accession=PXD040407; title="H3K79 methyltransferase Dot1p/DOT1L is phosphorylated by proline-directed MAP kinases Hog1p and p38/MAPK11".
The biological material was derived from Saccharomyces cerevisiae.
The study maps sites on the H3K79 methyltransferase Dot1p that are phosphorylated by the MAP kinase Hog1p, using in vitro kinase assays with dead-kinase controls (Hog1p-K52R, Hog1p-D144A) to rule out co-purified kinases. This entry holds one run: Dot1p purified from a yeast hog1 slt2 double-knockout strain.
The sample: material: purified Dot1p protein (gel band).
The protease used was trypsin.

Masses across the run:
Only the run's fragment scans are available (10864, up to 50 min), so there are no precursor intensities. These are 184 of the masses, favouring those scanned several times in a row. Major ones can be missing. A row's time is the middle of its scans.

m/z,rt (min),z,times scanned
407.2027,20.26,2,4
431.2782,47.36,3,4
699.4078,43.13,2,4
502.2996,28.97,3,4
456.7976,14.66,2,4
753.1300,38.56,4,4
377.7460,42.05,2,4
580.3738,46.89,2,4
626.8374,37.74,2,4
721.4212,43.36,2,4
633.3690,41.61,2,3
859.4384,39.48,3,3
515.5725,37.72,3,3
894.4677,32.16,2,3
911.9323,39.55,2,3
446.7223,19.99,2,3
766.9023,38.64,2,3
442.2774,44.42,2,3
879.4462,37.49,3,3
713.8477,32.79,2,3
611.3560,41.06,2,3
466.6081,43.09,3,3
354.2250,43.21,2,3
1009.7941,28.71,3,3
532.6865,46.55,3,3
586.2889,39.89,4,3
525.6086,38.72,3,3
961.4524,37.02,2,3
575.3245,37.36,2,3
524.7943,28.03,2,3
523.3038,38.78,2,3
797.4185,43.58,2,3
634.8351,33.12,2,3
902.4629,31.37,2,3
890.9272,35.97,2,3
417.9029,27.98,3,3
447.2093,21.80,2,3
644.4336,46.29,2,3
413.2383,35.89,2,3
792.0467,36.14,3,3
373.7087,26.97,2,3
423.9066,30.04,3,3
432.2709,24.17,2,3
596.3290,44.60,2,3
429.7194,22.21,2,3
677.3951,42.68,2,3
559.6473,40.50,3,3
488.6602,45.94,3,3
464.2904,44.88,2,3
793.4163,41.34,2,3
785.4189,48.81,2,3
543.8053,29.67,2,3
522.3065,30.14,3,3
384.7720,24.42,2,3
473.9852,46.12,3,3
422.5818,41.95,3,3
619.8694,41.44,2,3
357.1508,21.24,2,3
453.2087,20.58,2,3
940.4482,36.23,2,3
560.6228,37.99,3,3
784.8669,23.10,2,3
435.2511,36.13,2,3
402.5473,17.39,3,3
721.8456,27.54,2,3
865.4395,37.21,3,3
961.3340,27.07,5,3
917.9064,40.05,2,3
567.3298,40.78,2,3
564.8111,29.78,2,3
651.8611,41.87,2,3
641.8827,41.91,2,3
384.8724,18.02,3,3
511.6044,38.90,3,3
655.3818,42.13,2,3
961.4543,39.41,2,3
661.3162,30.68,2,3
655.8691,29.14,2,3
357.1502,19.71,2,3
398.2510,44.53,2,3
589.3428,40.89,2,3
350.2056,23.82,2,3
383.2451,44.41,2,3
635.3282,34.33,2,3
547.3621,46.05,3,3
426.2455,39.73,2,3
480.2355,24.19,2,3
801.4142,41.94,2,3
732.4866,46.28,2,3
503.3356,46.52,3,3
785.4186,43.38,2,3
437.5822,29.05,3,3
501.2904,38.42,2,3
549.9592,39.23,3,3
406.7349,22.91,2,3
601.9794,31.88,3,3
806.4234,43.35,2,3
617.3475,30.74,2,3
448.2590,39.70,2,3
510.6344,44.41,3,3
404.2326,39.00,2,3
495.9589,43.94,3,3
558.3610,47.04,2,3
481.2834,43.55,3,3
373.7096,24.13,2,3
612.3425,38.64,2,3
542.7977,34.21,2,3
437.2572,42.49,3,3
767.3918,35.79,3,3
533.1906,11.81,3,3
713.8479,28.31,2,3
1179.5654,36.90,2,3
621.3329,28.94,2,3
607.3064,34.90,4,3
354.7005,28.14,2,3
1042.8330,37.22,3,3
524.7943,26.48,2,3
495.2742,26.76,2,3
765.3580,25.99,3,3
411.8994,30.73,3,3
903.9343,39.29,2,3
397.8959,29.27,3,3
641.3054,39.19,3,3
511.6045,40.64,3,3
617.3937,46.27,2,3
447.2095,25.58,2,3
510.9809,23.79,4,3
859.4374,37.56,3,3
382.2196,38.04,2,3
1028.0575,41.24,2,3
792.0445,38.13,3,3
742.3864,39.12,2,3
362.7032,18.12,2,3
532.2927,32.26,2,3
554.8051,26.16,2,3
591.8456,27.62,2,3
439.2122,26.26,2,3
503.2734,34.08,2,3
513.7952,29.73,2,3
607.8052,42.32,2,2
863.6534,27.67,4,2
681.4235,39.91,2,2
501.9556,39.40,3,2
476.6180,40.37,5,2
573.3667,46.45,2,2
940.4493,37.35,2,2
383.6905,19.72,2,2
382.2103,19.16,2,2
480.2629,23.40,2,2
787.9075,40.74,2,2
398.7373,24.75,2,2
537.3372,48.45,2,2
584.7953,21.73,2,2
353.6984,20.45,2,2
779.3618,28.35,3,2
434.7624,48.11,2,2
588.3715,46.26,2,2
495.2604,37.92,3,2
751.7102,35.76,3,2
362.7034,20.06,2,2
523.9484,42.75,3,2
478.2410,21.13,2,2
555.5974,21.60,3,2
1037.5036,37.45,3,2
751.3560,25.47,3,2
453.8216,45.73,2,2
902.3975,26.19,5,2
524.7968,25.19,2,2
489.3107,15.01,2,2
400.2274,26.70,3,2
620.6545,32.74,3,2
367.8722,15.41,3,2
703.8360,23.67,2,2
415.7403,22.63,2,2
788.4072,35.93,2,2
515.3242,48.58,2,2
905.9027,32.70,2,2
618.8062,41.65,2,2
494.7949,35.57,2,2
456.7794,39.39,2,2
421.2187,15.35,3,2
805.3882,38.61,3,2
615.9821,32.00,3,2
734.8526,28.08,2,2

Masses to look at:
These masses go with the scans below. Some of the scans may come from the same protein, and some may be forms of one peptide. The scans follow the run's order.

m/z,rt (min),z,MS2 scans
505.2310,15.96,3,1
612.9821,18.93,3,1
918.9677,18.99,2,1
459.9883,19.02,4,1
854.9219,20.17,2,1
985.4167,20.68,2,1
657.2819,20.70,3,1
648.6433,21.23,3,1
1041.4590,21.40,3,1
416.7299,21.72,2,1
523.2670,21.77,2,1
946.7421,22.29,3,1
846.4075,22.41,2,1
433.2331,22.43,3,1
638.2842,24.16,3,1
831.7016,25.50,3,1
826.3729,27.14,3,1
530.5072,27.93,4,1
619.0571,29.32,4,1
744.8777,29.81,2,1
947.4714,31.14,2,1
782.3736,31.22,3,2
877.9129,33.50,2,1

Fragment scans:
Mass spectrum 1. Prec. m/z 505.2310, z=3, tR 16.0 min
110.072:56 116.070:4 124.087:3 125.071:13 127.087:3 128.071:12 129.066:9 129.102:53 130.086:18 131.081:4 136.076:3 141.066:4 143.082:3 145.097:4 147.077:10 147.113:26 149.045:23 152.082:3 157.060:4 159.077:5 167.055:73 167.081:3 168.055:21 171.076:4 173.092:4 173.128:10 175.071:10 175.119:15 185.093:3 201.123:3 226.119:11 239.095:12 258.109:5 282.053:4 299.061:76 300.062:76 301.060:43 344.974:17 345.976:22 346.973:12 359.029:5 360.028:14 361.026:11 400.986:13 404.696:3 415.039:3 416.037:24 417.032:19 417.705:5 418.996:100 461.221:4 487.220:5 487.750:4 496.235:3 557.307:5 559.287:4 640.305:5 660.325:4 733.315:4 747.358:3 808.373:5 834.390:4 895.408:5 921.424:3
What each peak is: 147.113 (y1+ +K), 559.287 (y5+), 660.325 (y6+ +T), 747.358 (y7+ +S), 834.390 (y8+ +S), 417.705 (y8++), 921.424 (y9+ +S), 461.221 (y9++), 175.071 (b2+ +SS), 129.102 (y1-H2O+), 130.086 (y1-NH3+), 157.060 (b2-H2O+), 258.109 (b3-H2O+), 487.220 (b6-H2O+), 147.077 (a2+), 110.072 (immonium H)
Hits: {"SSTASASSSSTSTSHK at M+1": "90%"}

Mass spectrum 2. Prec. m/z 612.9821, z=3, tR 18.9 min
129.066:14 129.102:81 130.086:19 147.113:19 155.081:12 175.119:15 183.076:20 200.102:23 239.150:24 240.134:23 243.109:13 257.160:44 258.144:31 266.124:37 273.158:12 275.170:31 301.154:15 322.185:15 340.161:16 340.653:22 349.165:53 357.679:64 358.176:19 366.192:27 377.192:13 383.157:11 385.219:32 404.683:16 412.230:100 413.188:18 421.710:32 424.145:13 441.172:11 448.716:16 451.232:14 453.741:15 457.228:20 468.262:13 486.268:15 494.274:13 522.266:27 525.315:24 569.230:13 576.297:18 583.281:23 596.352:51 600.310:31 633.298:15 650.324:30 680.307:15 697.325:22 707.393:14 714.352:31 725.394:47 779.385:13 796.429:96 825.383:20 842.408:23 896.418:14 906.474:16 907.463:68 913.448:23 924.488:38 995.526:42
What each peak is: 147.113 (y1+ +K), 275.170 (y2+ +Q), 412.230 (y3+ +H), 525.315 (y4+ +L), 596.352 (y5+ +A), 725.394 (y6+ +E), 796.429 (y7+ +A), 924.488 (y8+ +Q), 995.526 (y9+ +A), 257.160 (b2+ +KQ), 385.219 (b3+ +Q), 486.268 (b4+ +T), 600.310 (b5+ +N), 714.352 (b6+ +N), 357.679 (b6++), 842.408 (b7+ +Q), 421.710 (b7++), 913.448 (b8+ +A), 457.228 (b8++), 129.102 (y1-H2O+), 130.086 (y1-NH3+), 258.144 (y2-NH3+), 906.474 (y8-H2O+), 907.463 (y8-NH3+), 453.741 (y8-H2O++), 239.150 (b2-H2O+), 240.134 (b2-NH3+), 468.262 (b4-H2O+), 583.281 (b5-NH3+), 697.325 (b6-NH3+), 349.165 (b6-NH3++), 825.383 (b7-NH3+), 896.418 (b8-NH3+), 448.716 (b8-NH3++), 200.102 (QA internal), 243.109 (NQ internal), 266.124 (HQ internal), 322.185 (ALH internal), 451.232 (EALH internal)
Hits: {"KQQTNNQAQAEALHQK": "99%"}

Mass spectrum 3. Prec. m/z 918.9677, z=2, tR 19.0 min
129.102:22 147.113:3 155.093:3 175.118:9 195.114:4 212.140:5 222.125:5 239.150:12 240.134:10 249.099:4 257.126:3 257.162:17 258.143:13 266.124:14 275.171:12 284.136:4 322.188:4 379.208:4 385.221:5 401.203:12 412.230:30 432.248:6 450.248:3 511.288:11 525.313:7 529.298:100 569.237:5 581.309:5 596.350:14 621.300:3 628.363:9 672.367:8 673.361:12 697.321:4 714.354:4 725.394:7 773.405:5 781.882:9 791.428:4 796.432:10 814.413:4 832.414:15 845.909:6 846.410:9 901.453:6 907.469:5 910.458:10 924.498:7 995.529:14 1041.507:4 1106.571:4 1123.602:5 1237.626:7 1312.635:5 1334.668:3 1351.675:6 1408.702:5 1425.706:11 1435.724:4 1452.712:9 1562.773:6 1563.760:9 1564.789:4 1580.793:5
The same neutral mass as scan 2, at another charge and at about the same time. Recurring here: that scan's y2+, y3+, y4+, y5+, y6+, y7+, y8+ and y9+.
What each peak is: 147.113 (y1+ +K), 275.171 (y2+ +Q), 412.230 (y3+ +H), 525.313 (y4+ +L), 596.350 (y5+ +A), 725.394 (y6+ +E), 796.432 (y7+ +A), 924.498 (y8+ +Q), 995.529 (y9+ +A), 1123.602 (y10+ +Q), 1237.626 (y11+ +N), 1351.675 (y12+ +N), 1452.712 (y13+ +T), 1580.793 (y14+ +Q), 257.162 (b2+ +KQ), 385.221 (b3+ +Q), 714.354 (b6+ +TNN), 1041.507 (b9+ +QAQ), 621.300 (b11++ +AE), 1312.635 (b12+ +A), 1425.706 (b13+ +L), 1562.773 (b14+ +H), 781.882 (b14++), 845.909 (b15++ +Q), 129.102 (y1-H2O+), 258.143 (y2-NH3+), 907.469 (y8-NH3+), 1106.571 (y10-NH3+), 1563.760 (y14-NH3+), 846.410 (y15-NH3++), 239.150 (b2-H2O+), 240.134 (b2-NH3+), 697.321 (b6-NH3+), 1408.702 (b13-NH3+), 910.458 (precursor-NH3++), 257.126 (QQ internal), 266.124 (HQ internal), 322.188 (ALH internal), 379.208 (LHQ internal), 450.248 (ALHQ internal)
Hits: {"KQQTNNQAQAEALHQK": "99%"}

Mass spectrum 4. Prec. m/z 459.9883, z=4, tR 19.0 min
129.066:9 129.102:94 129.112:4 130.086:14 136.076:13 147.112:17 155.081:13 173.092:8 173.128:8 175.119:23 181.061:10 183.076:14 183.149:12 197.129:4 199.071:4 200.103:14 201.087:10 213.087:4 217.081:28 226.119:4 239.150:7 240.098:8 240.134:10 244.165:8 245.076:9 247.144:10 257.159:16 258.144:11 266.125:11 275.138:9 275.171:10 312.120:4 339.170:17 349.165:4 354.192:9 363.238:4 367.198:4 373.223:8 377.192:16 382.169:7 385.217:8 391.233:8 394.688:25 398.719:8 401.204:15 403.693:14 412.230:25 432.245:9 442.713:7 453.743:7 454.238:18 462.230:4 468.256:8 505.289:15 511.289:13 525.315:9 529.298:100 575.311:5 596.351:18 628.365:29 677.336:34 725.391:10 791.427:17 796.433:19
Same neutral mass as scan 2, in a different charge state and at about the same time. Shared peaks include scan 2's b3+, y1+, y2+, y3+, y4+, y5+, y6+ and y7+.
What each peak is: 147.112 (y1+ +K), 275.171 (y2+ +Q), 412.230 (y3+ +H), 525.315 (y4+ +L), 596.351 (y5+ +A), 725.391 (y6+ +E), 796.433 (y7+ +A), 398.719 (y7++), 257.159 (b2+ +KQ), 385.217 (b3+ +Q), 129.102 (y1-H2O+), 130.086 (y1-NH3+), 258.144 (y2-NH3+), 354.192 (y6-H2O++), 453.743 (y8-H2O++), 454.238 (y8-NH3++), 239.150 (b2-H2O+), 240.134 (b2-NH3+), 468.256 (b4-H2O+), 349.165 (b6-NH3++)
Hits: {"KQQTNNQAQAEALHQK": "99%"}
Probably co-isolated: KYVPPSTK, 2+, precursor 460.27. Ions: 391.233 (b3+), 432.245 (y4+), 529.298 (y5+), 628.365 (y6+), 791.427 (y7+)

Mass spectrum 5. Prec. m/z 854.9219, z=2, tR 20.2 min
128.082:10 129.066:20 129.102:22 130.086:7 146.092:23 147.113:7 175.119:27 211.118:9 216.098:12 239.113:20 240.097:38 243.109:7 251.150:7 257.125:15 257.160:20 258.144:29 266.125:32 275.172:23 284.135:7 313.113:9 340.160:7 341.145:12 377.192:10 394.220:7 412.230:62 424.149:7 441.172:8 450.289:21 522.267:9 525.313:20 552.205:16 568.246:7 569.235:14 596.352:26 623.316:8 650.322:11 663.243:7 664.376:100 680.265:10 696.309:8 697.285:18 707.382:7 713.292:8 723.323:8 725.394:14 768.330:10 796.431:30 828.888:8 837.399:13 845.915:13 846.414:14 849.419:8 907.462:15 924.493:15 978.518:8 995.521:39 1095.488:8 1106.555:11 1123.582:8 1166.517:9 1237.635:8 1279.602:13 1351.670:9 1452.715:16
Against scan 3, this peptide measures about 128.09 Da lighter. Recurring here: scan 3's y6+, y7+, y8+, y9+, y10+, y11+, y12+ and y13+. Shifted by that mass: scan 3's b3+ to 257.125 (b2+ here).
What each peak is: 147.113 (y1+ +K), 275.172 (y2+ +Q), 412.230 (y3+ +H), 525.313 (y4+ +L), 596.352 (y5+ +A), 725.394 (y6+ +E), 796.431 (y7+ +A), 924.493 (y8+ +Q), 995.521 (y9+ +A), 1123.582 (y10+ +Q), 1237.635 (y11+ +N), 1351.670 (y12+ +N), 1452.715 (y13+ +T), 257.125 (b2+ +QQ), 129.102 (y1-H2O+), 130.086 (y1-NH3+), 257.160 (y2-H2O+), 258.144 (y2-NH3+), 394.220 (y3-H2O+), 707.382 (y6-H2O+), 907.462 (y8-NH3+), 1106.555 (y10-NH3+), 239.113 (b2-H2O+), 240.097 (b2-NH3+), 340.160 (b3-H2O+), 341.145 (b3-NH3+), 568.246 (b5-H2O+), 569.235 (b5-NH3+), 696.309 (b6-H2O+), 697.285 (b6-NH3+), 768.330 (b7-NH3+), 1095.488 (b10-H2O+), 1166.517 (b11-H2O+), 1279.602 (b12-H2O+), 845.915 (precursor-H2O++), 846.414 (precursor-NH3++), 216.098 (TN internal), 243.109 (NQ internal), 251.150 (LH internal), 266.125 (HQ internal)
Hits: {"QQTNNQAQAEALHQK": "99%"}

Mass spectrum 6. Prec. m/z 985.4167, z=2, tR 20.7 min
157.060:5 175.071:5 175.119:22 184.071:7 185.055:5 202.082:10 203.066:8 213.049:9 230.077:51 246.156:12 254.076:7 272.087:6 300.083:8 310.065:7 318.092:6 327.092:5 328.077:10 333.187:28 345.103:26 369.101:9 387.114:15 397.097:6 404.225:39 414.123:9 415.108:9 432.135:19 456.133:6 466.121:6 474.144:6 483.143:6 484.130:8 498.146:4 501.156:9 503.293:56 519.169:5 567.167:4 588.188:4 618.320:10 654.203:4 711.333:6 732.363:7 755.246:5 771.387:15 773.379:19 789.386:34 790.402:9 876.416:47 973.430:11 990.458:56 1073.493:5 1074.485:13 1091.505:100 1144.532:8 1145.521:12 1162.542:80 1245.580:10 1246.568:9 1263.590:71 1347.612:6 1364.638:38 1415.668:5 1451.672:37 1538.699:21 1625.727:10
What each peak is: 175.119 (y1+ +R), 246.156 (y2+ +A), 333.187 (y3+ +S), 404.225 (y4+ +A), 503.293 (y5+ +V), 618.320 (y6+ +D), 732.363 (y7+ +N), 789.386 (y8+ +G), 876.416 (y9+ +S), 990.458 (y10+ +N), 1091.505 (y11+ +T), 1162.542 (y12+ +A), 1263.590 (y13+ +T), 1364.638 (y14+ +T), 1451.672 (y15+ +S), 1538.699 (y16+ +S), 1625.727 (y17+ +S), 230.077 (b2+ +ND), 345.103 (b3+ +D), 432.135 (b4+ +S), 519.169 (b5+ +S), 973.430 (y10-NH3+), 1073.493 (y11-H2O+), 1074.485 (y11-NH3+), 1144.532 (y12-H2O+), 1145.521 (y12-NH3+), 1245.580 (y13-H2O+), 1246.568 (y13-NH3+), 1347.612 (y14-NH3+), 213.049 (b2-NH3+), 327.092 (b3-H2O+), 328.077 (b3-NH3+), 414.123 (b4-H2O+), 415.108 (b4-NH3+), 501.156 (b5-H2O+), 588.188 (b6-H2O+), 202.082 (a2+), 157.060 (SS-H2O internal), 175.071 (SS internal), 185.055 (DS-H2O internal), 203.066 (DS internal), 300.083 (DDS-H2O internal), 318.092 (DDS internal)
Hits: {"NDDSSSTTATNSGNDVASAR": "99%"}

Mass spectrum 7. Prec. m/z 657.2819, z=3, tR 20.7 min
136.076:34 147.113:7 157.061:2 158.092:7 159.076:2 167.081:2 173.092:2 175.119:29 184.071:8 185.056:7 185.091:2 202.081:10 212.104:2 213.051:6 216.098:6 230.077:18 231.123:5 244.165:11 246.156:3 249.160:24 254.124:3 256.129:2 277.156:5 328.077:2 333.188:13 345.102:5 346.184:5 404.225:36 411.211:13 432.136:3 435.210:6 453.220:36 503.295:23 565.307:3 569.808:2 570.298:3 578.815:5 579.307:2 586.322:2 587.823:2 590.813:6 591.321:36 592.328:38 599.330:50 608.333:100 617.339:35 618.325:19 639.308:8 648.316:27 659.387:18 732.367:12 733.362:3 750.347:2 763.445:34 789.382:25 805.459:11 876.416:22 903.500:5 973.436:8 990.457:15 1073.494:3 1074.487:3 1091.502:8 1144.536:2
The same neutral mass as scan 6, at another charge and at about the same time. Shared peaks include that scan's y4+, y5+, y6+, y7+, y8+, y9+, y10+ and y11+.
What each peak is: 175.119 (y1+ +R), 246.156 (y2+ +A), 333.188 (y3+ +S), 404.225 (y4+ +A), 503.295 (y5+ +V), 618.325 (y6+ +D), 732.367 (y7+ +N), 789.382 (y8+ +G), 876.416 (y9+ +S), 990.457 (y10+ +N), 1091.502 (y11+ +T), 230.077 (b2+ +ND), 345.102 (b3+ +D), 432.136 (b4+ +S), 158.092 (y1-NH3+), 973.436 (y10-NH3+), 1073.494 (y11-H2O+), 1074.487 (y11-NH3+), 1144.536 (y12-H2O+), 213.051 (b2-NH3+), 328.077 (b3-NH3+), 202.081 (a2+)
Hits: {"NDDSSSTTATNSGNDVASAR": "99%"}

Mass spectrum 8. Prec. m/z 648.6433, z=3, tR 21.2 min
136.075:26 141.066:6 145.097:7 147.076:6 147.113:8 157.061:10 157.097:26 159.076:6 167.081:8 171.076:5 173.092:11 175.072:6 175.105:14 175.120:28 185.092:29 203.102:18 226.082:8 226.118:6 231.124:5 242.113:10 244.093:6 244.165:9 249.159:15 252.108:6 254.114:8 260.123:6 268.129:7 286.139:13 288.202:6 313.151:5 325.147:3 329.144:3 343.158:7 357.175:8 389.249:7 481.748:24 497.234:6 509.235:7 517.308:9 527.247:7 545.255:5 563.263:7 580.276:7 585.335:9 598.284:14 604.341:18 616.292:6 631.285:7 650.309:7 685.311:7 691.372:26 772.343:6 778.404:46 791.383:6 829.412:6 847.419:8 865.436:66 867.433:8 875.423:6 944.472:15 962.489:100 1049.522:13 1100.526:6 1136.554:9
What each peak is: 175.120 (y1+ +R), 288.202 (y2+ +I), 389.249 (y3+ +T), 517.308 (y4+ +Q), 604.341 (y5+ +S), 691.372 (y6+ +S), 778.404 (y7+ +S), 865.436 (y8+ +S), 962.489 (y9+ +P), 481.748 (y9++), 1049.522 (y10+ +S), 1136.554 (y11+ +S), 203.102 (b2+ +TT), 563.263 (b6+), 847.419 (y8-H2O+), 944.472 (y9-H2O+), 185.092 (b2-H2O+), 286.139 (b3-H2O+), 357.175 (b4-H2O+), 545.255 (b6-H2O+), 616.292 (b7-H2O+), 175.105 (a2+), 141.066 (AS-H2O internal), 145.097 (TA-CO internal), 147.076 (SS-CO internal), 157.061 (SS-H2O internal), 159.076 (AS internal), 173.092 (TA internal), 175.072 (SS internal), 242.113 (TAS-H2O internal), 260.123 (TAS internal)
Hits: {"TTTASTASSSSPSSSSQTIR": "99%"}

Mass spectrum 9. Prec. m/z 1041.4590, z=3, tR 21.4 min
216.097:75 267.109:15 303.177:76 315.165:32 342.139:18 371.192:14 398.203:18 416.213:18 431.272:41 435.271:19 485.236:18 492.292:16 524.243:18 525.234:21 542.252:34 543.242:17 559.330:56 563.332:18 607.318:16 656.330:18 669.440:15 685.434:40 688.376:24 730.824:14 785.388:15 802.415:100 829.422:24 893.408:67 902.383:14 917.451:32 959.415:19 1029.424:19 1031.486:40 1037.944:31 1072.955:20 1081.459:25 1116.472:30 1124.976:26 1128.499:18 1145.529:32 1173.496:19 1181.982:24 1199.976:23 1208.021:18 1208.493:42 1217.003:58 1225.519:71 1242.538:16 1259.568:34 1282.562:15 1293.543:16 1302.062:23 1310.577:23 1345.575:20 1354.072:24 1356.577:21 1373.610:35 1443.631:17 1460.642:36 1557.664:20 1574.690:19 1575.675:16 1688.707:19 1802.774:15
What each peak is: 303.177 (y2+ +QR), 431.272 (y3+ +K), 559.330 (y4+ +Q), 688.376 (y5+ +E), 802.415 (y6+ +N), 917.451 (y7+ +D), 1031.486 (y8+ +N), 1145.529 (y9+ +N), 1259.568 (y10+ +N), 1373.610 (y11+ +N), 1460.642 (y12+ +S), 730.824 (y12++), 1574.690 (y13+ +N), 1802.774 (y15+ +NN), 1037.944 (y18++ +GTN), 1081.459 (y19++ +S), 1124.976 (y20++ +S), 1225.519 (y22++ +SN), 1310.577 (y24++ +GI), 1354.072 (y25++ +S), 315.165 (b3+ +SLN), 416.213 (b4+ +T), 785.388 (y6-NH3+), 1128.499 (y9-NH3+), 1242.538 (y10-NH3+), 1356.577 (y11-NH3+), 1443.631 (y12-NH3+), 1557.664 (y13-NH3+), 1029.424 (y18-NH3++), 1072.955 (y19-NH3++), 1116.472 (y20-NH3++), 1173.496 (y21-NH3++), 1217.003 (y22-NH3++), 1302.062 (y24-NH3++), 1345.575 (y25-NH3++), 398.203 (b4-H2O+), 485.236 (b5-H2O+), 542.252 (b6-H2O+), 543.242 (b6-NH3+), 656.330 (b7-NH3+), 216.097 (NT internal)
Hits: {"SLNTSGISNSSGTNNNNSNNNNDNEQKQR": "99%"}

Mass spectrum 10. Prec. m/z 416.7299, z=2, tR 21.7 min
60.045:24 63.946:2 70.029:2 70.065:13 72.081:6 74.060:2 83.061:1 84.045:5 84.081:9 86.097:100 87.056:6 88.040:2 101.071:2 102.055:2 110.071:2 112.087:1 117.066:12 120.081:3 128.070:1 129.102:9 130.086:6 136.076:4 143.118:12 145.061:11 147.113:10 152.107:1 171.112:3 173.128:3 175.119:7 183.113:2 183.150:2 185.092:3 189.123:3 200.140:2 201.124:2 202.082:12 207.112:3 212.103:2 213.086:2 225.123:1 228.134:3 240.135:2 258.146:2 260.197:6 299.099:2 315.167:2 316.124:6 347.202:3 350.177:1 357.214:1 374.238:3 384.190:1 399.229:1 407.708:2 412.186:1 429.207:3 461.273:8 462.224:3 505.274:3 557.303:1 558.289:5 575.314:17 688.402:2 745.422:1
What each peak is: 147.113 (y1+ +K), 260.197 (y2+ +I), 374.238 (y3+ +N), 461.273 (y4+ +S), 575.314 (y5+ +N), 688.402 (y6+ +L), 745.422 (y7+ +G), 145.061 (b2+ +SG), 258.146 (b3+ +L), 129.102 (y1-H2O+), 130.086 (y1-NH3+), 357.214 (y3-NH3+), 557.303 (y5-H2O+), 558.289 (y5-NH3+), 240.135 (b3-H2O+), 60.045 (a1+), 117.066 (a2+), 143.118 (GL-CO internal), 171.112 (GL internal), 200.140 (LN-CO internal), 202.082 (NS internal), 228.134 (LN internal), 315.167 (LNS internal), 316.124 (NSN internal), 429.207 (LNSN internal), 84.081 (immonium K-NH3), 86.097 (immonium L/I), 87.056 (immonium N)
Hits: {"SGLNSNIK": "99%"}

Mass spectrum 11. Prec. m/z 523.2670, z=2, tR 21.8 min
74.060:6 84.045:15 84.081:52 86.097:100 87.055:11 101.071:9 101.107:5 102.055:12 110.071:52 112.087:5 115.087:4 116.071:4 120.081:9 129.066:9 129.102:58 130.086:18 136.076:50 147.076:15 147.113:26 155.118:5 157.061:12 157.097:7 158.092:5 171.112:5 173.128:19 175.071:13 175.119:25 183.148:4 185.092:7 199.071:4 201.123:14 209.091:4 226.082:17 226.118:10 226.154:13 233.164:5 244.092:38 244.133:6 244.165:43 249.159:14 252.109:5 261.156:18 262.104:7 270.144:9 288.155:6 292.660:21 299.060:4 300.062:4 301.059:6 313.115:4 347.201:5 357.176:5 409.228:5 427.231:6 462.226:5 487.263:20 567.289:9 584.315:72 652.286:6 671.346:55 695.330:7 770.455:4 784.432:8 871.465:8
What each peak is: 175.119 (y1+ +R), 487.263 (y4+ +PQS), 584.315 (y5+ +P), 292.660 (y5++), 671.346 (y6+ +S), 784.432 (y7+ +L), 871.465 (y8+ +S), 175.071 (b2+ +SS), 262.104 (b3+ +S), 158.092 (y1-NH3+), 567.289 (y5-NH3+), 427.231 (y8-H2O++), 157.061 (b2-H2O+), 244.092 (b3-H2O+), 357.176 (b4-H2O+), 147.076 (a2+), 157.097 (SP-CO internal), 173.128 (SL-CO internal), 185.092 (SP internal), 201.123 (SL internal), 226.118 (PQ internal), 270.144 (SSL-H2O internal), 288.155 (SSL internal), 84.045 (immonium Q-NH3), 86.097 (immonium L/I), 101.071 (immonium Q), 112.087 (immonium R-NH3)
Hits: {"SSSLSPPQSR": "99%"}

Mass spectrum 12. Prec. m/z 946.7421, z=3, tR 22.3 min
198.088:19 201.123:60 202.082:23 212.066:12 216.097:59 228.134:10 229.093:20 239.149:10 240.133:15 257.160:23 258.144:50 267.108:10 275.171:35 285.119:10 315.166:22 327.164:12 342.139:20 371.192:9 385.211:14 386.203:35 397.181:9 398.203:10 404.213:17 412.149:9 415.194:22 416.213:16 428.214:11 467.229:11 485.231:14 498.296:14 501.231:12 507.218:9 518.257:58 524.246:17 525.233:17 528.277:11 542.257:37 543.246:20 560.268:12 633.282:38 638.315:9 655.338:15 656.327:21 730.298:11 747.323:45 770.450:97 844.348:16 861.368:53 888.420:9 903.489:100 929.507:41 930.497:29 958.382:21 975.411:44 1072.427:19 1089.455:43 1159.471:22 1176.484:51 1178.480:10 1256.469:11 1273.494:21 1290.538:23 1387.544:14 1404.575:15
Against scan 9, this peptide measures about 284.15 Da lighter. Shared peaks include scan 9's b3+ and b4+. Moved by the same mass: scan 9's y4+ to 275.171 (y2+ here), y6+ to 518.257 (y4+ here), y8+ to 747.323 (y6+ here), y9+ to 861.368 (y7+ here), y10+ to 975.411 (y8+ here).
What each peak is: 275.171 (y2+ +QK), 404.213 (y3+ +E), 518.257 (y4+ +N), 633.282 (y5+ +D), 747.323 (y6+ +N), 861.368 (y7+ +N), 975.411 (y8+ +N), 1089.455 (y9+ +N), 1176.484 (y10+ +S), 1290.538 (y11+ +N), 1404.575 (y12+ +N), 201.123 (b2+ +SL), 315.166 (b3+ +N), 416.213 (b4+ +T), 560.268 (b6+ +SG), 257.160 (y2-H2O+), 258.144 (y2-NH3+), 386.203 (y3-H2O+), 501.231 (y4-NH3+), 730.298 (y6-NH3+), 844.348 (y7-NH3+), 958.382 (y8-NH3+), 1072.427 (y9-NH3+), 1273.494 (y11-NH3+), 1387.544 (y12-NH3+), 398.203 (b4-H2O+), 485.231 (b5-H2O+), 542.257 (b6-H2O+), 655.338 (b7-H2O+), 656.327 (b7-NH3+), 198.088 (NT-H2O internal), 202.082 (SN internal), 216.097 (NT internal), 228.134 (LN internal), 229.093 (NN internal)
Hits: {"SLNTSGISNSSGTNNNNSNNNNDNEQK": "99%"}

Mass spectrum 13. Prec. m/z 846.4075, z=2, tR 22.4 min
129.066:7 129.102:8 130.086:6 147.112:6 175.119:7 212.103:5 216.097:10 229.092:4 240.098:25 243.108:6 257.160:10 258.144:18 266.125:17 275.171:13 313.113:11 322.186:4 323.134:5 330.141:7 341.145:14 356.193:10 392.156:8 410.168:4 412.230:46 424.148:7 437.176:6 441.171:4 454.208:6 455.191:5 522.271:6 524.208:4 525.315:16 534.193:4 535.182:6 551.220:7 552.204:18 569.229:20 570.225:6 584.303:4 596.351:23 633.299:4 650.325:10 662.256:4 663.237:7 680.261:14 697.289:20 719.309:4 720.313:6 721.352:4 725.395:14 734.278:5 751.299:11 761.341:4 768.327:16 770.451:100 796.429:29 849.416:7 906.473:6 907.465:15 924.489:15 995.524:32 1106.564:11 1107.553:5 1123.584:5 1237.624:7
Compared with scan 5, the neutral mass is about 17.03 Da lighter. The peaks in common include scan 5's y4+, y5+, y6+, y7+, y8+, y9+, y10+ and y11+. Shifted by that mass: that scan's b2+ to 240.098.
What each peak is: 147.112 (y1+ +K), 275.171 (y2+ +Q), 412.230 (y3+ +H), 525.315 (y4+ +L), 596.351 (y5+ +A), 725.395 (y6+ +E), 796.429 (y7+ +A), 924.489 (y8+ +Q), 995.524 (y9+ +A), 1123.584 (y10+ +Q), 1237.624 (y11+ +N), 240.098 (b2+ +(pyro)-QQ), 341.145 (b3+ +T), 455.191 (b4+ +N), 569.229 (b5+ +N), 697.289 (b6+ +Q), 768.327 (b7+ +A), 129.102 (y1-H2O+), 130.086 (y1-NH3+), 257.160 (y2-H2O+), 258.144 (y2-NH3+), 906.473 (y8-H2O+), 907.465 (y8-NH3+), 1106.564 (y10-NH3+), 323.134 (b3-H2O+), 437.176 (b4-H2O+), 551.220 (b5-H2O+), 552.204 (b5-NH3+), 680.261 (b6-NH3+), 751.299 (b7-NH3+), 212.103 (a2+), 216.097 (TN internal), 229.092 (NN internal), 243.108 (NQ internal), 266.125 (HQ internal), 322.186 (ALH internal), 330.141 (TNN internal)
Hits: {"(pyro)-QQTNNQAQAEALHQK": "99%"}

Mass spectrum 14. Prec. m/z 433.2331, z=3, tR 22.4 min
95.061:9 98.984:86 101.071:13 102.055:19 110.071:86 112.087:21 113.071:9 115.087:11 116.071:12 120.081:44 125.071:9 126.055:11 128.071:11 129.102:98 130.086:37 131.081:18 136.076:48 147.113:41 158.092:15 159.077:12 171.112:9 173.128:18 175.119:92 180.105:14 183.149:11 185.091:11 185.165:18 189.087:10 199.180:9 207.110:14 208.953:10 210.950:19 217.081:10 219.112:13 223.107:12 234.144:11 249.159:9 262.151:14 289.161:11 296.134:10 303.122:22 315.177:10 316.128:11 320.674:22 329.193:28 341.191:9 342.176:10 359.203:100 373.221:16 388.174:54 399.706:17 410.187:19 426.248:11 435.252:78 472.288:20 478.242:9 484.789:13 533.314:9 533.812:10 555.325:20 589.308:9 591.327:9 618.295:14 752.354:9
What each peak is: 175.119 (y1+ +R), 262.151 (y2+ +S), 359.203 (y3+ +P), 180.105 (y3++), 472.288 (y4+ +L), 159.077 (b2+ +SA), 296.134 (b3+ +H), 158.092 (y1-NH3+), 341.191 (y3-H2O+), 342.176 (y3-NH3+), 131.081 (a2+), 110.071 (immonium H), 112.087 (immonium R-NH3)
Hits: {"SAHSKDSLLPSR": "80%"}

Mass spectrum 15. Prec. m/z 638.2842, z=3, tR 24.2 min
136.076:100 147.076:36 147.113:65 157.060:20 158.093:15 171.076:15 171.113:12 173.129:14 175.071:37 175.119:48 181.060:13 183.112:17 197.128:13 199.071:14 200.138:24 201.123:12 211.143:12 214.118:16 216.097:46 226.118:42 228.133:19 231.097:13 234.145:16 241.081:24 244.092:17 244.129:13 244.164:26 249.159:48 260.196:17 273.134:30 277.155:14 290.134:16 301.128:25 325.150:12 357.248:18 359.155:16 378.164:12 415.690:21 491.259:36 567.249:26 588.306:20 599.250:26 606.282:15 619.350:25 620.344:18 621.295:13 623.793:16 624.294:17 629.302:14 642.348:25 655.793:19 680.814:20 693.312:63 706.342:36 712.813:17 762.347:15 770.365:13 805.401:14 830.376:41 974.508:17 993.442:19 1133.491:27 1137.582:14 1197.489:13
What each peak is: 175.119 (y1+ +R), 491.259 (y4+ +TNT), 606.282 (y5+ +D), 693.312 (y6+ +S), 830.376 (y7+ +H), 415.690 (y7++), 993.442 (y8+ +Y), 1197.489 (y10+ +GM(ox)), 599.250 (y10++), 655.793 (y11++ +L), 712.813 (y12++ +N), 762.347 (y13++ +V), 175.071 (b2+ +SS), 158.093 (y1-NH3+), 1133.491 (y10-CH4SO+), 567.249 (y10-CH4SO++), 623.793 (y11-CH4SO++), 680.814 (y12-CH4SO++), 157.060 (b2-H2O+), 244.092 (b3-H2O+), 147.076 (a2+), 136.076 (immonium Y), 624.294 (y11-CH4SO++ isotope)
Hits: {"SSSQVNLGM(ox)YHSDTNTR": "99%"}

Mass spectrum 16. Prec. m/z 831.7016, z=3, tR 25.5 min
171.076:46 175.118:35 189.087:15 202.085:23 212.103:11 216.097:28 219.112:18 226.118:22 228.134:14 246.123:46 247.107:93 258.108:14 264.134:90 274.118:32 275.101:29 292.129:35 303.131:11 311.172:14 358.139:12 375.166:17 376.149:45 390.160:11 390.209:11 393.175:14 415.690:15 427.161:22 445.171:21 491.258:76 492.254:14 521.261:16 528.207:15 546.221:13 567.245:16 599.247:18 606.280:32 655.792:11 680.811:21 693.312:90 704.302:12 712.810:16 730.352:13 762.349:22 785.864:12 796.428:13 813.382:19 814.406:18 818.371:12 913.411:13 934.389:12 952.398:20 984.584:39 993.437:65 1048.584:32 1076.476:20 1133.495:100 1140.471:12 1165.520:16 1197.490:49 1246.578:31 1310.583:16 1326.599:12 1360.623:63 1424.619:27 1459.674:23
Compared with scan 15, this peptide measures about 580.25 Da heavier. The peaks in common include scan 15's y6+, y7++, y8+, y10+, y10++, y11++, y12++ and y13++.
What each peak is: 175.118 (y1+ +R), 390.209 (y3+ +NT), 491.258 (y4+ +T), 606.280 (y5+ +D), 693.312 (y6+ +S), 415.690 (y7++ +H), 993.437 (y8+ +Y), 1140.471 (y9+ +M(ox)), 1197.490 (y10+ +G), 599.247 (y10++), 1310.583 (y11+ +L), 655.792 (y11++), 1424.619 (y12+ +N), 712.810 (y12++), 762.349 (y13++ +V), 913.411 (y16++ +SSQ), 292.129 (b2+ +QY), 393.175 (b3+ +T), 1076.476 (y9-CH4SO+), 1133.495 (y10-CH4SO+), 1246.578 (y11-CH4SO+), 1360.623 (y12-CH4SO+), 680.811 (y12-CH4SO++), 704.302 (y12-NH3++), 730.352 (y13-CH4SO++), 274.118 (b2-H2O+), 275.101 (b2-NH3+), 375.166 (b3-H2O+), 376.149 (b3-NH3+), 952.398 (b9-H2O+), 1165.520 (b11-H2O+), 264.134 (a2+), 171.076 (TS-H2O internal), 189.087 (TS internal), 216.097 (SQ internal), 228.134 (QV internal), 303.131 (SSQ internal), 390.160 (SSSQ internal)
Hits: {"QYTSTSSSQVNLGM(ox)YHSDTNTR": "99%"}

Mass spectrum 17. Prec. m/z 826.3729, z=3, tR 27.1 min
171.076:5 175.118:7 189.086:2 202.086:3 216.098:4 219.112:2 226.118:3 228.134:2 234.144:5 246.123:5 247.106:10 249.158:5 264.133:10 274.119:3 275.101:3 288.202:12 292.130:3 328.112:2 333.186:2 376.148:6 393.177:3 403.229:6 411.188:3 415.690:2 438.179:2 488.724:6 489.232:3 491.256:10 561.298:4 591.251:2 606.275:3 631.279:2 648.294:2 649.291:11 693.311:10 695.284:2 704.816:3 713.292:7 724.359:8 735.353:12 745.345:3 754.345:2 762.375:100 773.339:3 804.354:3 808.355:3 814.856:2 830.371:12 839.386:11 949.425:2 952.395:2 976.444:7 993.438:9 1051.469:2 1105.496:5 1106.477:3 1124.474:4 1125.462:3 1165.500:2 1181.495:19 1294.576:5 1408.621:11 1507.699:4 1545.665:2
Against scan 16, the neutral mass is about 15.99 Da lighter. Shared peaks include scan 16's b2+, b3+, y1+, y4+, y5+, y6+, y7++ and y8+. Moved by the same mass, divided by the ion's charge: scan 16's y9+ to 1124.474, y10+ to 1181.495, y10++ to 591.251, y11+ to 1294.576, y12+ to 1408.621.
What each peak is: 175.118 (y1+ +R), 491.256 (y4+ +TNT), 606.275 (y5+ +D), 693.311 (y6+ +S), 830.371 (y7+ +H), 415.690 (y7++), 993.438 (y8+ +Y), 1124.474 (y9+ +M), 1181.495 (y10+ +G), 591.251 (y10++), 1294.576 (y11+ +L), 1408.621 (y12+ +N), 704.816 (y12++), 1507.699 (y13+ +V), 754.345 (y13++), 292.130 (b2+ +QY), 393.177 (b3+ +T), 1106.477 (y9-H2O+), 745.345 (y13-H2O++), 274.119 (b2-H2O+), 275.101 (b2-NH3+), 376.148 (b3-NH3+), 952.395 (b9-H2O+), 1051.469 (b10-H2O+), 1165.500 (b11-H2O+), 264.133 (a2+)
Hits: {"QYTSTSSSQVNLGMYHSDTNTR": "99%"}

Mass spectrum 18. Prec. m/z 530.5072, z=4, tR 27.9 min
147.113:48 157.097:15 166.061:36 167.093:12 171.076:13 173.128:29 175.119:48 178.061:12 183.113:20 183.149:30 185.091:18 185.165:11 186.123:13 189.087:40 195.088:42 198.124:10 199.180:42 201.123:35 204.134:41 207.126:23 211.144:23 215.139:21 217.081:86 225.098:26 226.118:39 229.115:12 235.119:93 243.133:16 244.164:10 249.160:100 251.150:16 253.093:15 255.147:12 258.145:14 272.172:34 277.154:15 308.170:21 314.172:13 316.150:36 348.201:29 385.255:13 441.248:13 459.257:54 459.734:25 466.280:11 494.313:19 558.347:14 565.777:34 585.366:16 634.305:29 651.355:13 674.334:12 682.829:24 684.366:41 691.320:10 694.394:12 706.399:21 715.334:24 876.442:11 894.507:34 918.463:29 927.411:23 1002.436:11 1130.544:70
What each peak is: 147.113 (y1+ +K), 204.134 (y2+ +G), 918.463 (y8+), 459.734 (y8++), 1130.544 (y10+ +PD), 565.777 (y10++), 634.305 (y11++ +H), 682.829 (y12++ +P), 277.154 (b2+ +YL), 186.123 (y2-H2O+), 195.088 (y4-NH3++), 249.160 (a2+), 316.150 (SEV internal)
Hits: {"YLSEVYPHPDLRQDSDGK": "90%"}

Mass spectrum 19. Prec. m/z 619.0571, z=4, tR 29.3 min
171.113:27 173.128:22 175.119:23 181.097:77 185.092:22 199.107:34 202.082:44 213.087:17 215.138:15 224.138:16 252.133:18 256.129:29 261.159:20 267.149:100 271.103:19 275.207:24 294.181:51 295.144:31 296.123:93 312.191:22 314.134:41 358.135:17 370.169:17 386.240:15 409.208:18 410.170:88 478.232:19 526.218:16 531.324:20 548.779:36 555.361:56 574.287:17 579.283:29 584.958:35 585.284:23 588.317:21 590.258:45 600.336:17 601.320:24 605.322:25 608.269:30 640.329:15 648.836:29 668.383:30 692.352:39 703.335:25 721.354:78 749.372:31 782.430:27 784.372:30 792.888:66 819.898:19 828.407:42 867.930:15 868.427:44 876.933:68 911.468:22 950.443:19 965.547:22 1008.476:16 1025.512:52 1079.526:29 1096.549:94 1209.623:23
What each peak is: 275.207 (y2+ +KK), 531.324 (y4+ +QQ), 668.383 (y5+ +H), 782.430 (y6+ +N), 911.468 (y7+ +E), 1025.512 (y8+ +N), 1096.549 (y9+ +A), 548.779 (y9++), 1209.623 (y10+ +I), 605.322 (y10++), 648.836 (y11++ +S), 692.352 (y12++ +S), 749.372 (y13++ +N), 792.888 (y14++ +S), 828.407 (y15++ +A), 876.933 (y16++ +P), 584.958 (y16+++), 295.144 (b2+ +FF), 410.170 (b3+ +D), 608.269 (b5+ +PT), 721.354 (b6+ +L), 386.240 (y3-NH3+), 1008.476 (y8-NH3+), 1079.526 (y9-NH3+), 784.372 (y14-NH3++), 819.898 (y15-NH3++), 867.930 (y16-H2O++), 868.427 (y16-NH3++), 590.258 (b5-H2O+), 267.149 (a2+), 171.113 (PT-CO internal), 181.097 (PT-H2O internal), 185.092 (DP-CO internal), 199.107 (PT internal), 202.082 (SN internal), 213.087 (DP internal), 215.138 (TL internal), 256.129 (PAS internal), 294.181 (PTL-H2O internal), 296.123 (DPT-H2O internal), 312.191 (PTL internal), 314.134 (DPT internal), 358.135 (NEN internal), 370.169 (PASN internal)
Hits: {"FFDPTLPASNSSIANENHQQKK": "99%"}

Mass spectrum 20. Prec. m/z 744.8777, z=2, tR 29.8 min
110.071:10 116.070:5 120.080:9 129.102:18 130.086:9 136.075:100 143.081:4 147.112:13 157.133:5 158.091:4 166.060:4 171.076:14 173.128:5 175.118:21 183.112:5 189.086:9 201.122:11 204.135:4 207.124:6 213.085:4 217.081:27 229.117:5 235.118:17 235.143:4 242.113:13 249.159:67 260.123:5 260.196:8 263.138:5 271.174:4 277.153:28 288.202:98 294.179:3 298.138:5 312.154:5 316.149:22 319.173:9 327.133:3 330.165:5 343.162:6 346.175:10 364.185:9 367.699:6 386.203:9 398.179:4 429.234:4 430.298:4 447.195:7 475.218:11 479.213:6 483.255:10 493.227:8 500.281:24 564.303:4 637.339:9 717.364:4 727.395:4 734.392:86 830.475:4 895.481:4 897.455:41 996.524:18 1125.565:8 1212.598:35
Relative to scan 18, the neutral mass is about 630.26 Da lighter. Shared peaks include that scan's b2+. Moved by the same mass, divided by the ion's charge: scan 18's y8+ to 288.202 (y2+ here), y10+ to 500.281 (y4+ here), y12++ to 367.699 (y6++ here).
What each peak is: 175.118 (y1+ +R), 288.202 (y2+ +L), 500.281 (y4+ +PD), 637.339 (y5+ +H), 734.392 (y6+ +P), 367.699 (y6++), 897.455 (y7+ +Y), 996.524 (y8+ +V), 1125.565 (y9+ +E), 1212.598 (y10+ +S), 277.153 (b2+ +YL), 364.185 (b3+ +S), 493.227 (b4+ +E), 158.091 (y1-NH3+), 271.174 (y2-NH3+), 386.203 (y3-NH3+), 483.255 (y4-NH3+), 717.364 (y6-NH3+), 346.175 (b3-H2O+), 475.218 (b4-H2O+), 249.159 (a2+), 173.128 (LS-CO internal), 183.112 (LS-H2O internal), 189.086 (SE-CO internal), 201.122 (LS internal), 207.124 (PH-CO internal), 213.085 (PD internal), 217.081 (SE internal), 229.117 (EV internal), 235.118 (PH internal), 235.143 (VY-CO internal), 263.138 (VY internal), 298.138 (SEV-H2O internal), 312.154 (LSE-H2O internal), 316.149 (SEV internal), 330.165 (LSE internal), 398.179 (YPH internal), 429.234 (LSEV internal), 447.195 (PHPD internal), 479.213 (SEVY internal), 110.071 (immonium H), 136.075 (immonium Y)
Hits: {"YLSEVYPHPDLR": "99%"}

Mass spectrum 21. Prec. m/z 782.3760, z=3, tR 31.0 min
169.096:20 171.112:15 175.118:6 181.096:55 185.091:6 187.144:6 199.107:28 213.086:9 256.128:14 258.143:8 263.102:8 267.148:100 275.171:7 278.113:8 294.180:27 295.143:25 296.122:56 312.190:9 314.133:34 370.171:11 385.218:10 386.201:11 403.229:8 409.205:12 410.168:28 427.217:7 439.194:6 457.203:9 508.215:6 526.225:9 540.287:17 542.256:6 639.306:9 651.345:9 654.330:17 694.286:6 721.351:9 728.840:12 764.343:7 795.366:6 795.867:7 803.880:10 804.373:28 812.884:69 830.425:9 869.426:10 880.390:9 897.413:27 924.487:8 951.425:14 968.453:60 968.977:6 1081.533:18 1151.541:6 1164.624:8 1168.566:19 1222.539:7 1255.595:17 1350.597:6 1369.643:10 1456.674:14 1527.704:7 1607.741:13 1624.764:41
Compared with scan 19, the neutral mass is about 128.09 Da lighter. The peaks in common include scan 19's b2+, b3+ and b6+. Shifted by that mass: scan 19's y4+ to 403.229 (y3+ here), y5+ to 540.287 (y4+ here), y6+ to 654.330 (y5+ here), y8+ to 897.413 (y7+ here), y9+ to 968.453 (y8+ here).
What each peak is: 275.171 (y2+ +QK), 403.229 (y3+ +Q), 540.287 (y4+ +H), 654.330 (y5+ +N), 897.413 (y7+ +NE), 968.453 (y8+ +A), 1081.533 (y9+ +I), 1168.566 (y10+ +S), 1255.595 (y11+ +S), 1369.643 (y12+ +N), 1456.674 (y13+ +S), 728.840 (y13++), 1527.704 (y14+ +A), 1624.764 (y15+ +P), 812.884 (y15++), 869.426 (y16++ +L), 295.143 (b2+ +FF), 410.168 (b3+ +D), 721.351 (b6+ +PTL), 258.143 (y2-NH3+), 385.218 (y3-H2O+), 386.201 (y3-NH3+), 880.390 (y7-NH3+), 951.425 (y8-NH3+), 1151.541 (y10-NH3+), 1607.741 (y15-NH3+), 803.880 (y15-H2O++), 804.373 (y15-NH3++), 267.148 (a2+), 169.096 (PA internal), 171.112 (PT-CO internal), 181.096 (PT-H2O internal), 185.091 (DP-CO internal), 199.107 (PT internal), 213.086 (DP internal), 256.128 (PAS internal), 263.102 (FD internal), 294.180 (PTL-H2O internal), 296.122 (DPT-H2O internal), 312.190 (PTL internal), 314.133 (DPT internal), 370.171 (PASN internal), 427.217 (DPTL internal), 457.203 (PASNS internal)
Hits: {"FFDPTLPASNSSIANENHQQK": "99%"}

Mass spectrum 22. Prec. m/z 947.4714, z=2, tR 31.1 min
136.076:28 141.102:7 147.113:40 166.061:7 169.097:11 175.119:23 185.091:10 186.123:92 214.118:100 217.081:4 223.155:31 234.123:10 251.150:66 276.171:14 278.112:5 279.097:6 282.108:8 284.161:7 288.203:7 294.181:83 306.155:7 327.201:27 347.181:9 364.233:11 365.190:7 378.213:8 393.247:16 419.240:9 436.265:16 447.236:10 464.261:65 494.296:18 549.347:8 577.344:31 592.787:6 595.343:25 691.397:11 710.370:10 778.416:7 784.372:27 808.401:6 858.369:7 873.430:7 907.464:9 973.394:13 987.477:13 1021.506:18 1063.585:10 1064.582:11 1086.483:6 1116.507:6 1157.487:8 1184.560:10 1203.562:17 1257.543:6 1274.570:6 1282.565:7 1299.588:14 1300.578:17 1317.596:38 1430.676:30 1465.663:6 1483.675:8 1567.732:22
What each peak is: 147.113 (y1+ +K), 294.181 (y2+ +F), 393.247 (y3+ +V), 494.296 (y4+ +T), 595.343 (y5+ +T), 710.370 (y6+ +D), 873.430 (y7+ +Y), 987.477 (y8+ +N), 1116.507 (y9+ +E), 1203.562 (y10+ +S), 1317.596 (y11+ +N), 1430.676 (y12+ +L), 1567.732 (y13+ +H), 784.372 (y13++), 214.118 (b2+ +NV), 327.201 (b3+ +I), 464.261 (b4+ +H), 577.344 (b5+ +L), 778.416 (b7+ +NS), 907.464 (b8+ +E), 1021.506 (b9+ +N), 1184.560 (b10+ +Y), 592.787 (b10++), 1299.588 (b11+ +D), 276.171 (y2-H2O+), 1300.578 (y11-NH3+), 447.236 (b4-NH3+), 1282.565 (b11-NH3+), 1483.675 (b13-H2O+), 186.123 (a2+), 436.265 (a4+), 549.347 (a5+), 217.081 (SE internal), 223.155 (IH-CO internal), 251.150 (IH internal), 278.112 (NY internal), 279.097 (YD internal), 364.233 (IHL internal), 365.190 (HLN internal), 136.076 (immonium Y)
Hits: {"NVIHLNSENYDTTVFK": "99%"}

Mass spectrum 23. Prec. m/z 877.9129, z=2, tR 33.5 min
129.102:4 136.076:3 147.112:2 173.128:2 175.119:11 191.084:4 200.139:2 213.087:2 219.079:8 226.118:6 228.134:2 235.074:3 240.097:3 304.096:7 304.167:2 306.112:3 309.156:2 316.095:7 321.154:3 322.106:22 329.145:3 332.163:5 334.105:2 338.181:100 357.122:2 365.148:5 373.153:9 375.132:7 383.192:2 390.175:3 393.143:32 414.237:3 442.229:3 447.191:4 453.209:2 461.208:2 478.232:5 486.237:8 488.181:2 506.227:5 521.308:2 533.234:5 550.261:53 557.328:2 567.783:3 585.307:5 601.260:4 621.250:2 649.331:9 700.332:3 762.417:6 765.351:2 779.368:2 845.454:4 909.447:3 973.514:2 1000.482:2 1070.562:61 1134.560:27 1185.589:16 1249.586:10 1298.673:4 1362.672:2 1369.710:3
What each peak is: 175.119 (y1+ +R), 338.181 (y2+ +Y), 453.209 (y3+ +D), 550.261 (y4+ +P), 649.331 (y5+ +V), 762.417 (y6+ +L), 909.447 (y7+ +M(ox)), 1134.560 (y9+ +PQ), 567.783 (y9++), 1249.586 (y10+ +D), 1362.672 (y11+ +I), 322.106 (b3+ +SSM(ox)), 393.143 (b4+ +A), 506.227 (b5+ +I), 621.250 (b6+ +D), 321.154 (y2-NH3+), 533.234 (y4-NH3+), 845.454 (y7-CH4SO+), 973.514 (y8-CH4SO+), 1070.562 (y9-CH4SO+), 1185.589 (y10-CH4SO+), 1298.673 (y11-CH4SO+), 1369.710 (y12-CH4SO+), 304.096 (b3-H2O+), 329.145 (b4-CH4SO+), 375.132 (b4-H2O+), 442.229 (b5-CH4SO+), 365.148 (a4+), 478.232 (a5+), 191.084 (M(ox)A-CO internal), 213.087 (DP internal), 219.079 (M(ox)A internal), 226.118 (PQ internal), 235.074 (SM(ox) internal), 306.112 (SM(ox)A internal), 332.163 (M(ox)AI internal), 373.153 (PQM(ox) internal), 447.191 (M(ox)AID internal), 486.237 (PQM(ox)L internal), 488.181 (DPQM(ox) internal), 585.307 (PQM(ox)LV internal), 136.076 (immonium Y)
Hits: {"SSM(ox)AIDPQM(ox)LVPDYR": "90%"}

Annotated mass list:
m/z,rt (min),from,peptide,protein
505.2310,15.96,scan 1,SSTASASSSSTSTSHK at M+1,BEM2
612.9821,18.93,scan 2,KQQTNNQAQAEALHQK,BEM2
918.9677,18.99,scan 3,KQQTNNQAQAEALHQK,BEM2
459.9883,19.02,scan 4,KQQTNNQAQAEALHQK,BEM2
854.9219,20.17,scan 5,QQTNNQAQAEALHQK,BEM2
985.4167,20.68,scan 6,NDDSSSTTATNSGNDVASAR,BEM2
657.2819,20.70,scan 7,NDDSSSTTATNSGNDVASAR,BEM2
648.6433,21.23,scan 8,TTTASTASSSSPSSSSQTIR,BEM2
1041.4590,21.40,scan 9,SLNTSGISNSSGTNNNNSNNNNDNEQKQR,BEM2
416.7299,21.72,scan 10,SGLNSNIK,BEM2
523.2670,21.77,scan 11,SSSLSPPQSR,BEM2
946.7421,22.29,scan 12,SLNTSGISNSSGTNNNNSNNNNDNEQK,BEM2
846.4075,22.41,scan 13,(pyro)-QQTNNQAQAEALHQK,BEM2
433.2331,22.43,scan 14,SAHSKDSLLPSR (uncertain),"BEM2, if the peptide is right"
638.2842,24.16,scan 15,SSSQVNLGM(ox)YHSDTNTR,BEM2
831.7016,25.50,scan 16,QYTSTSSSQVNLGM(ox)YHSDTNTR,BEM2
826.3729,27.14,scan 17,QYTSTSSSQVNLGMYHSDTNTR,BEM2
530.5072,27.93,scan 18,YLSEVYPHPDLRQDSDGK,BEM2
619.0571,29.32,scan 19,FFDPTLPASNSSIANENHQQKK,BEM2
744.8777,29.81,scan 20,YLSEVYPHPDLR,BEM2
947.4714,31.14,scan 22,NVIHLNSENYDTTVFK,BEM2
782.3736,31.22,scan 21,FFDPTLPASNSSIANENHQQK,BEM2
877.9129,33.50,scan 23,SSM(ox)AIDPQM(ox)LVPDYR,BEM2

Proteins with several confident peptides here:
- Scans 1, 2, 3, 4, 5, 6, 7, 8, 9, 10, 11, 12, 13, 15, 16, 17, 18, 19, 20, 21, 22 and 23: 17 peptides of GTPase-activating protein BEM2/IPL2 (BEM2, P39960). These scans cover residues 12-47, 90-111, 166-175, 185-229, 286-320, 336-380 and 396-413 of its 2167 residues. Scan 14 may belong here too.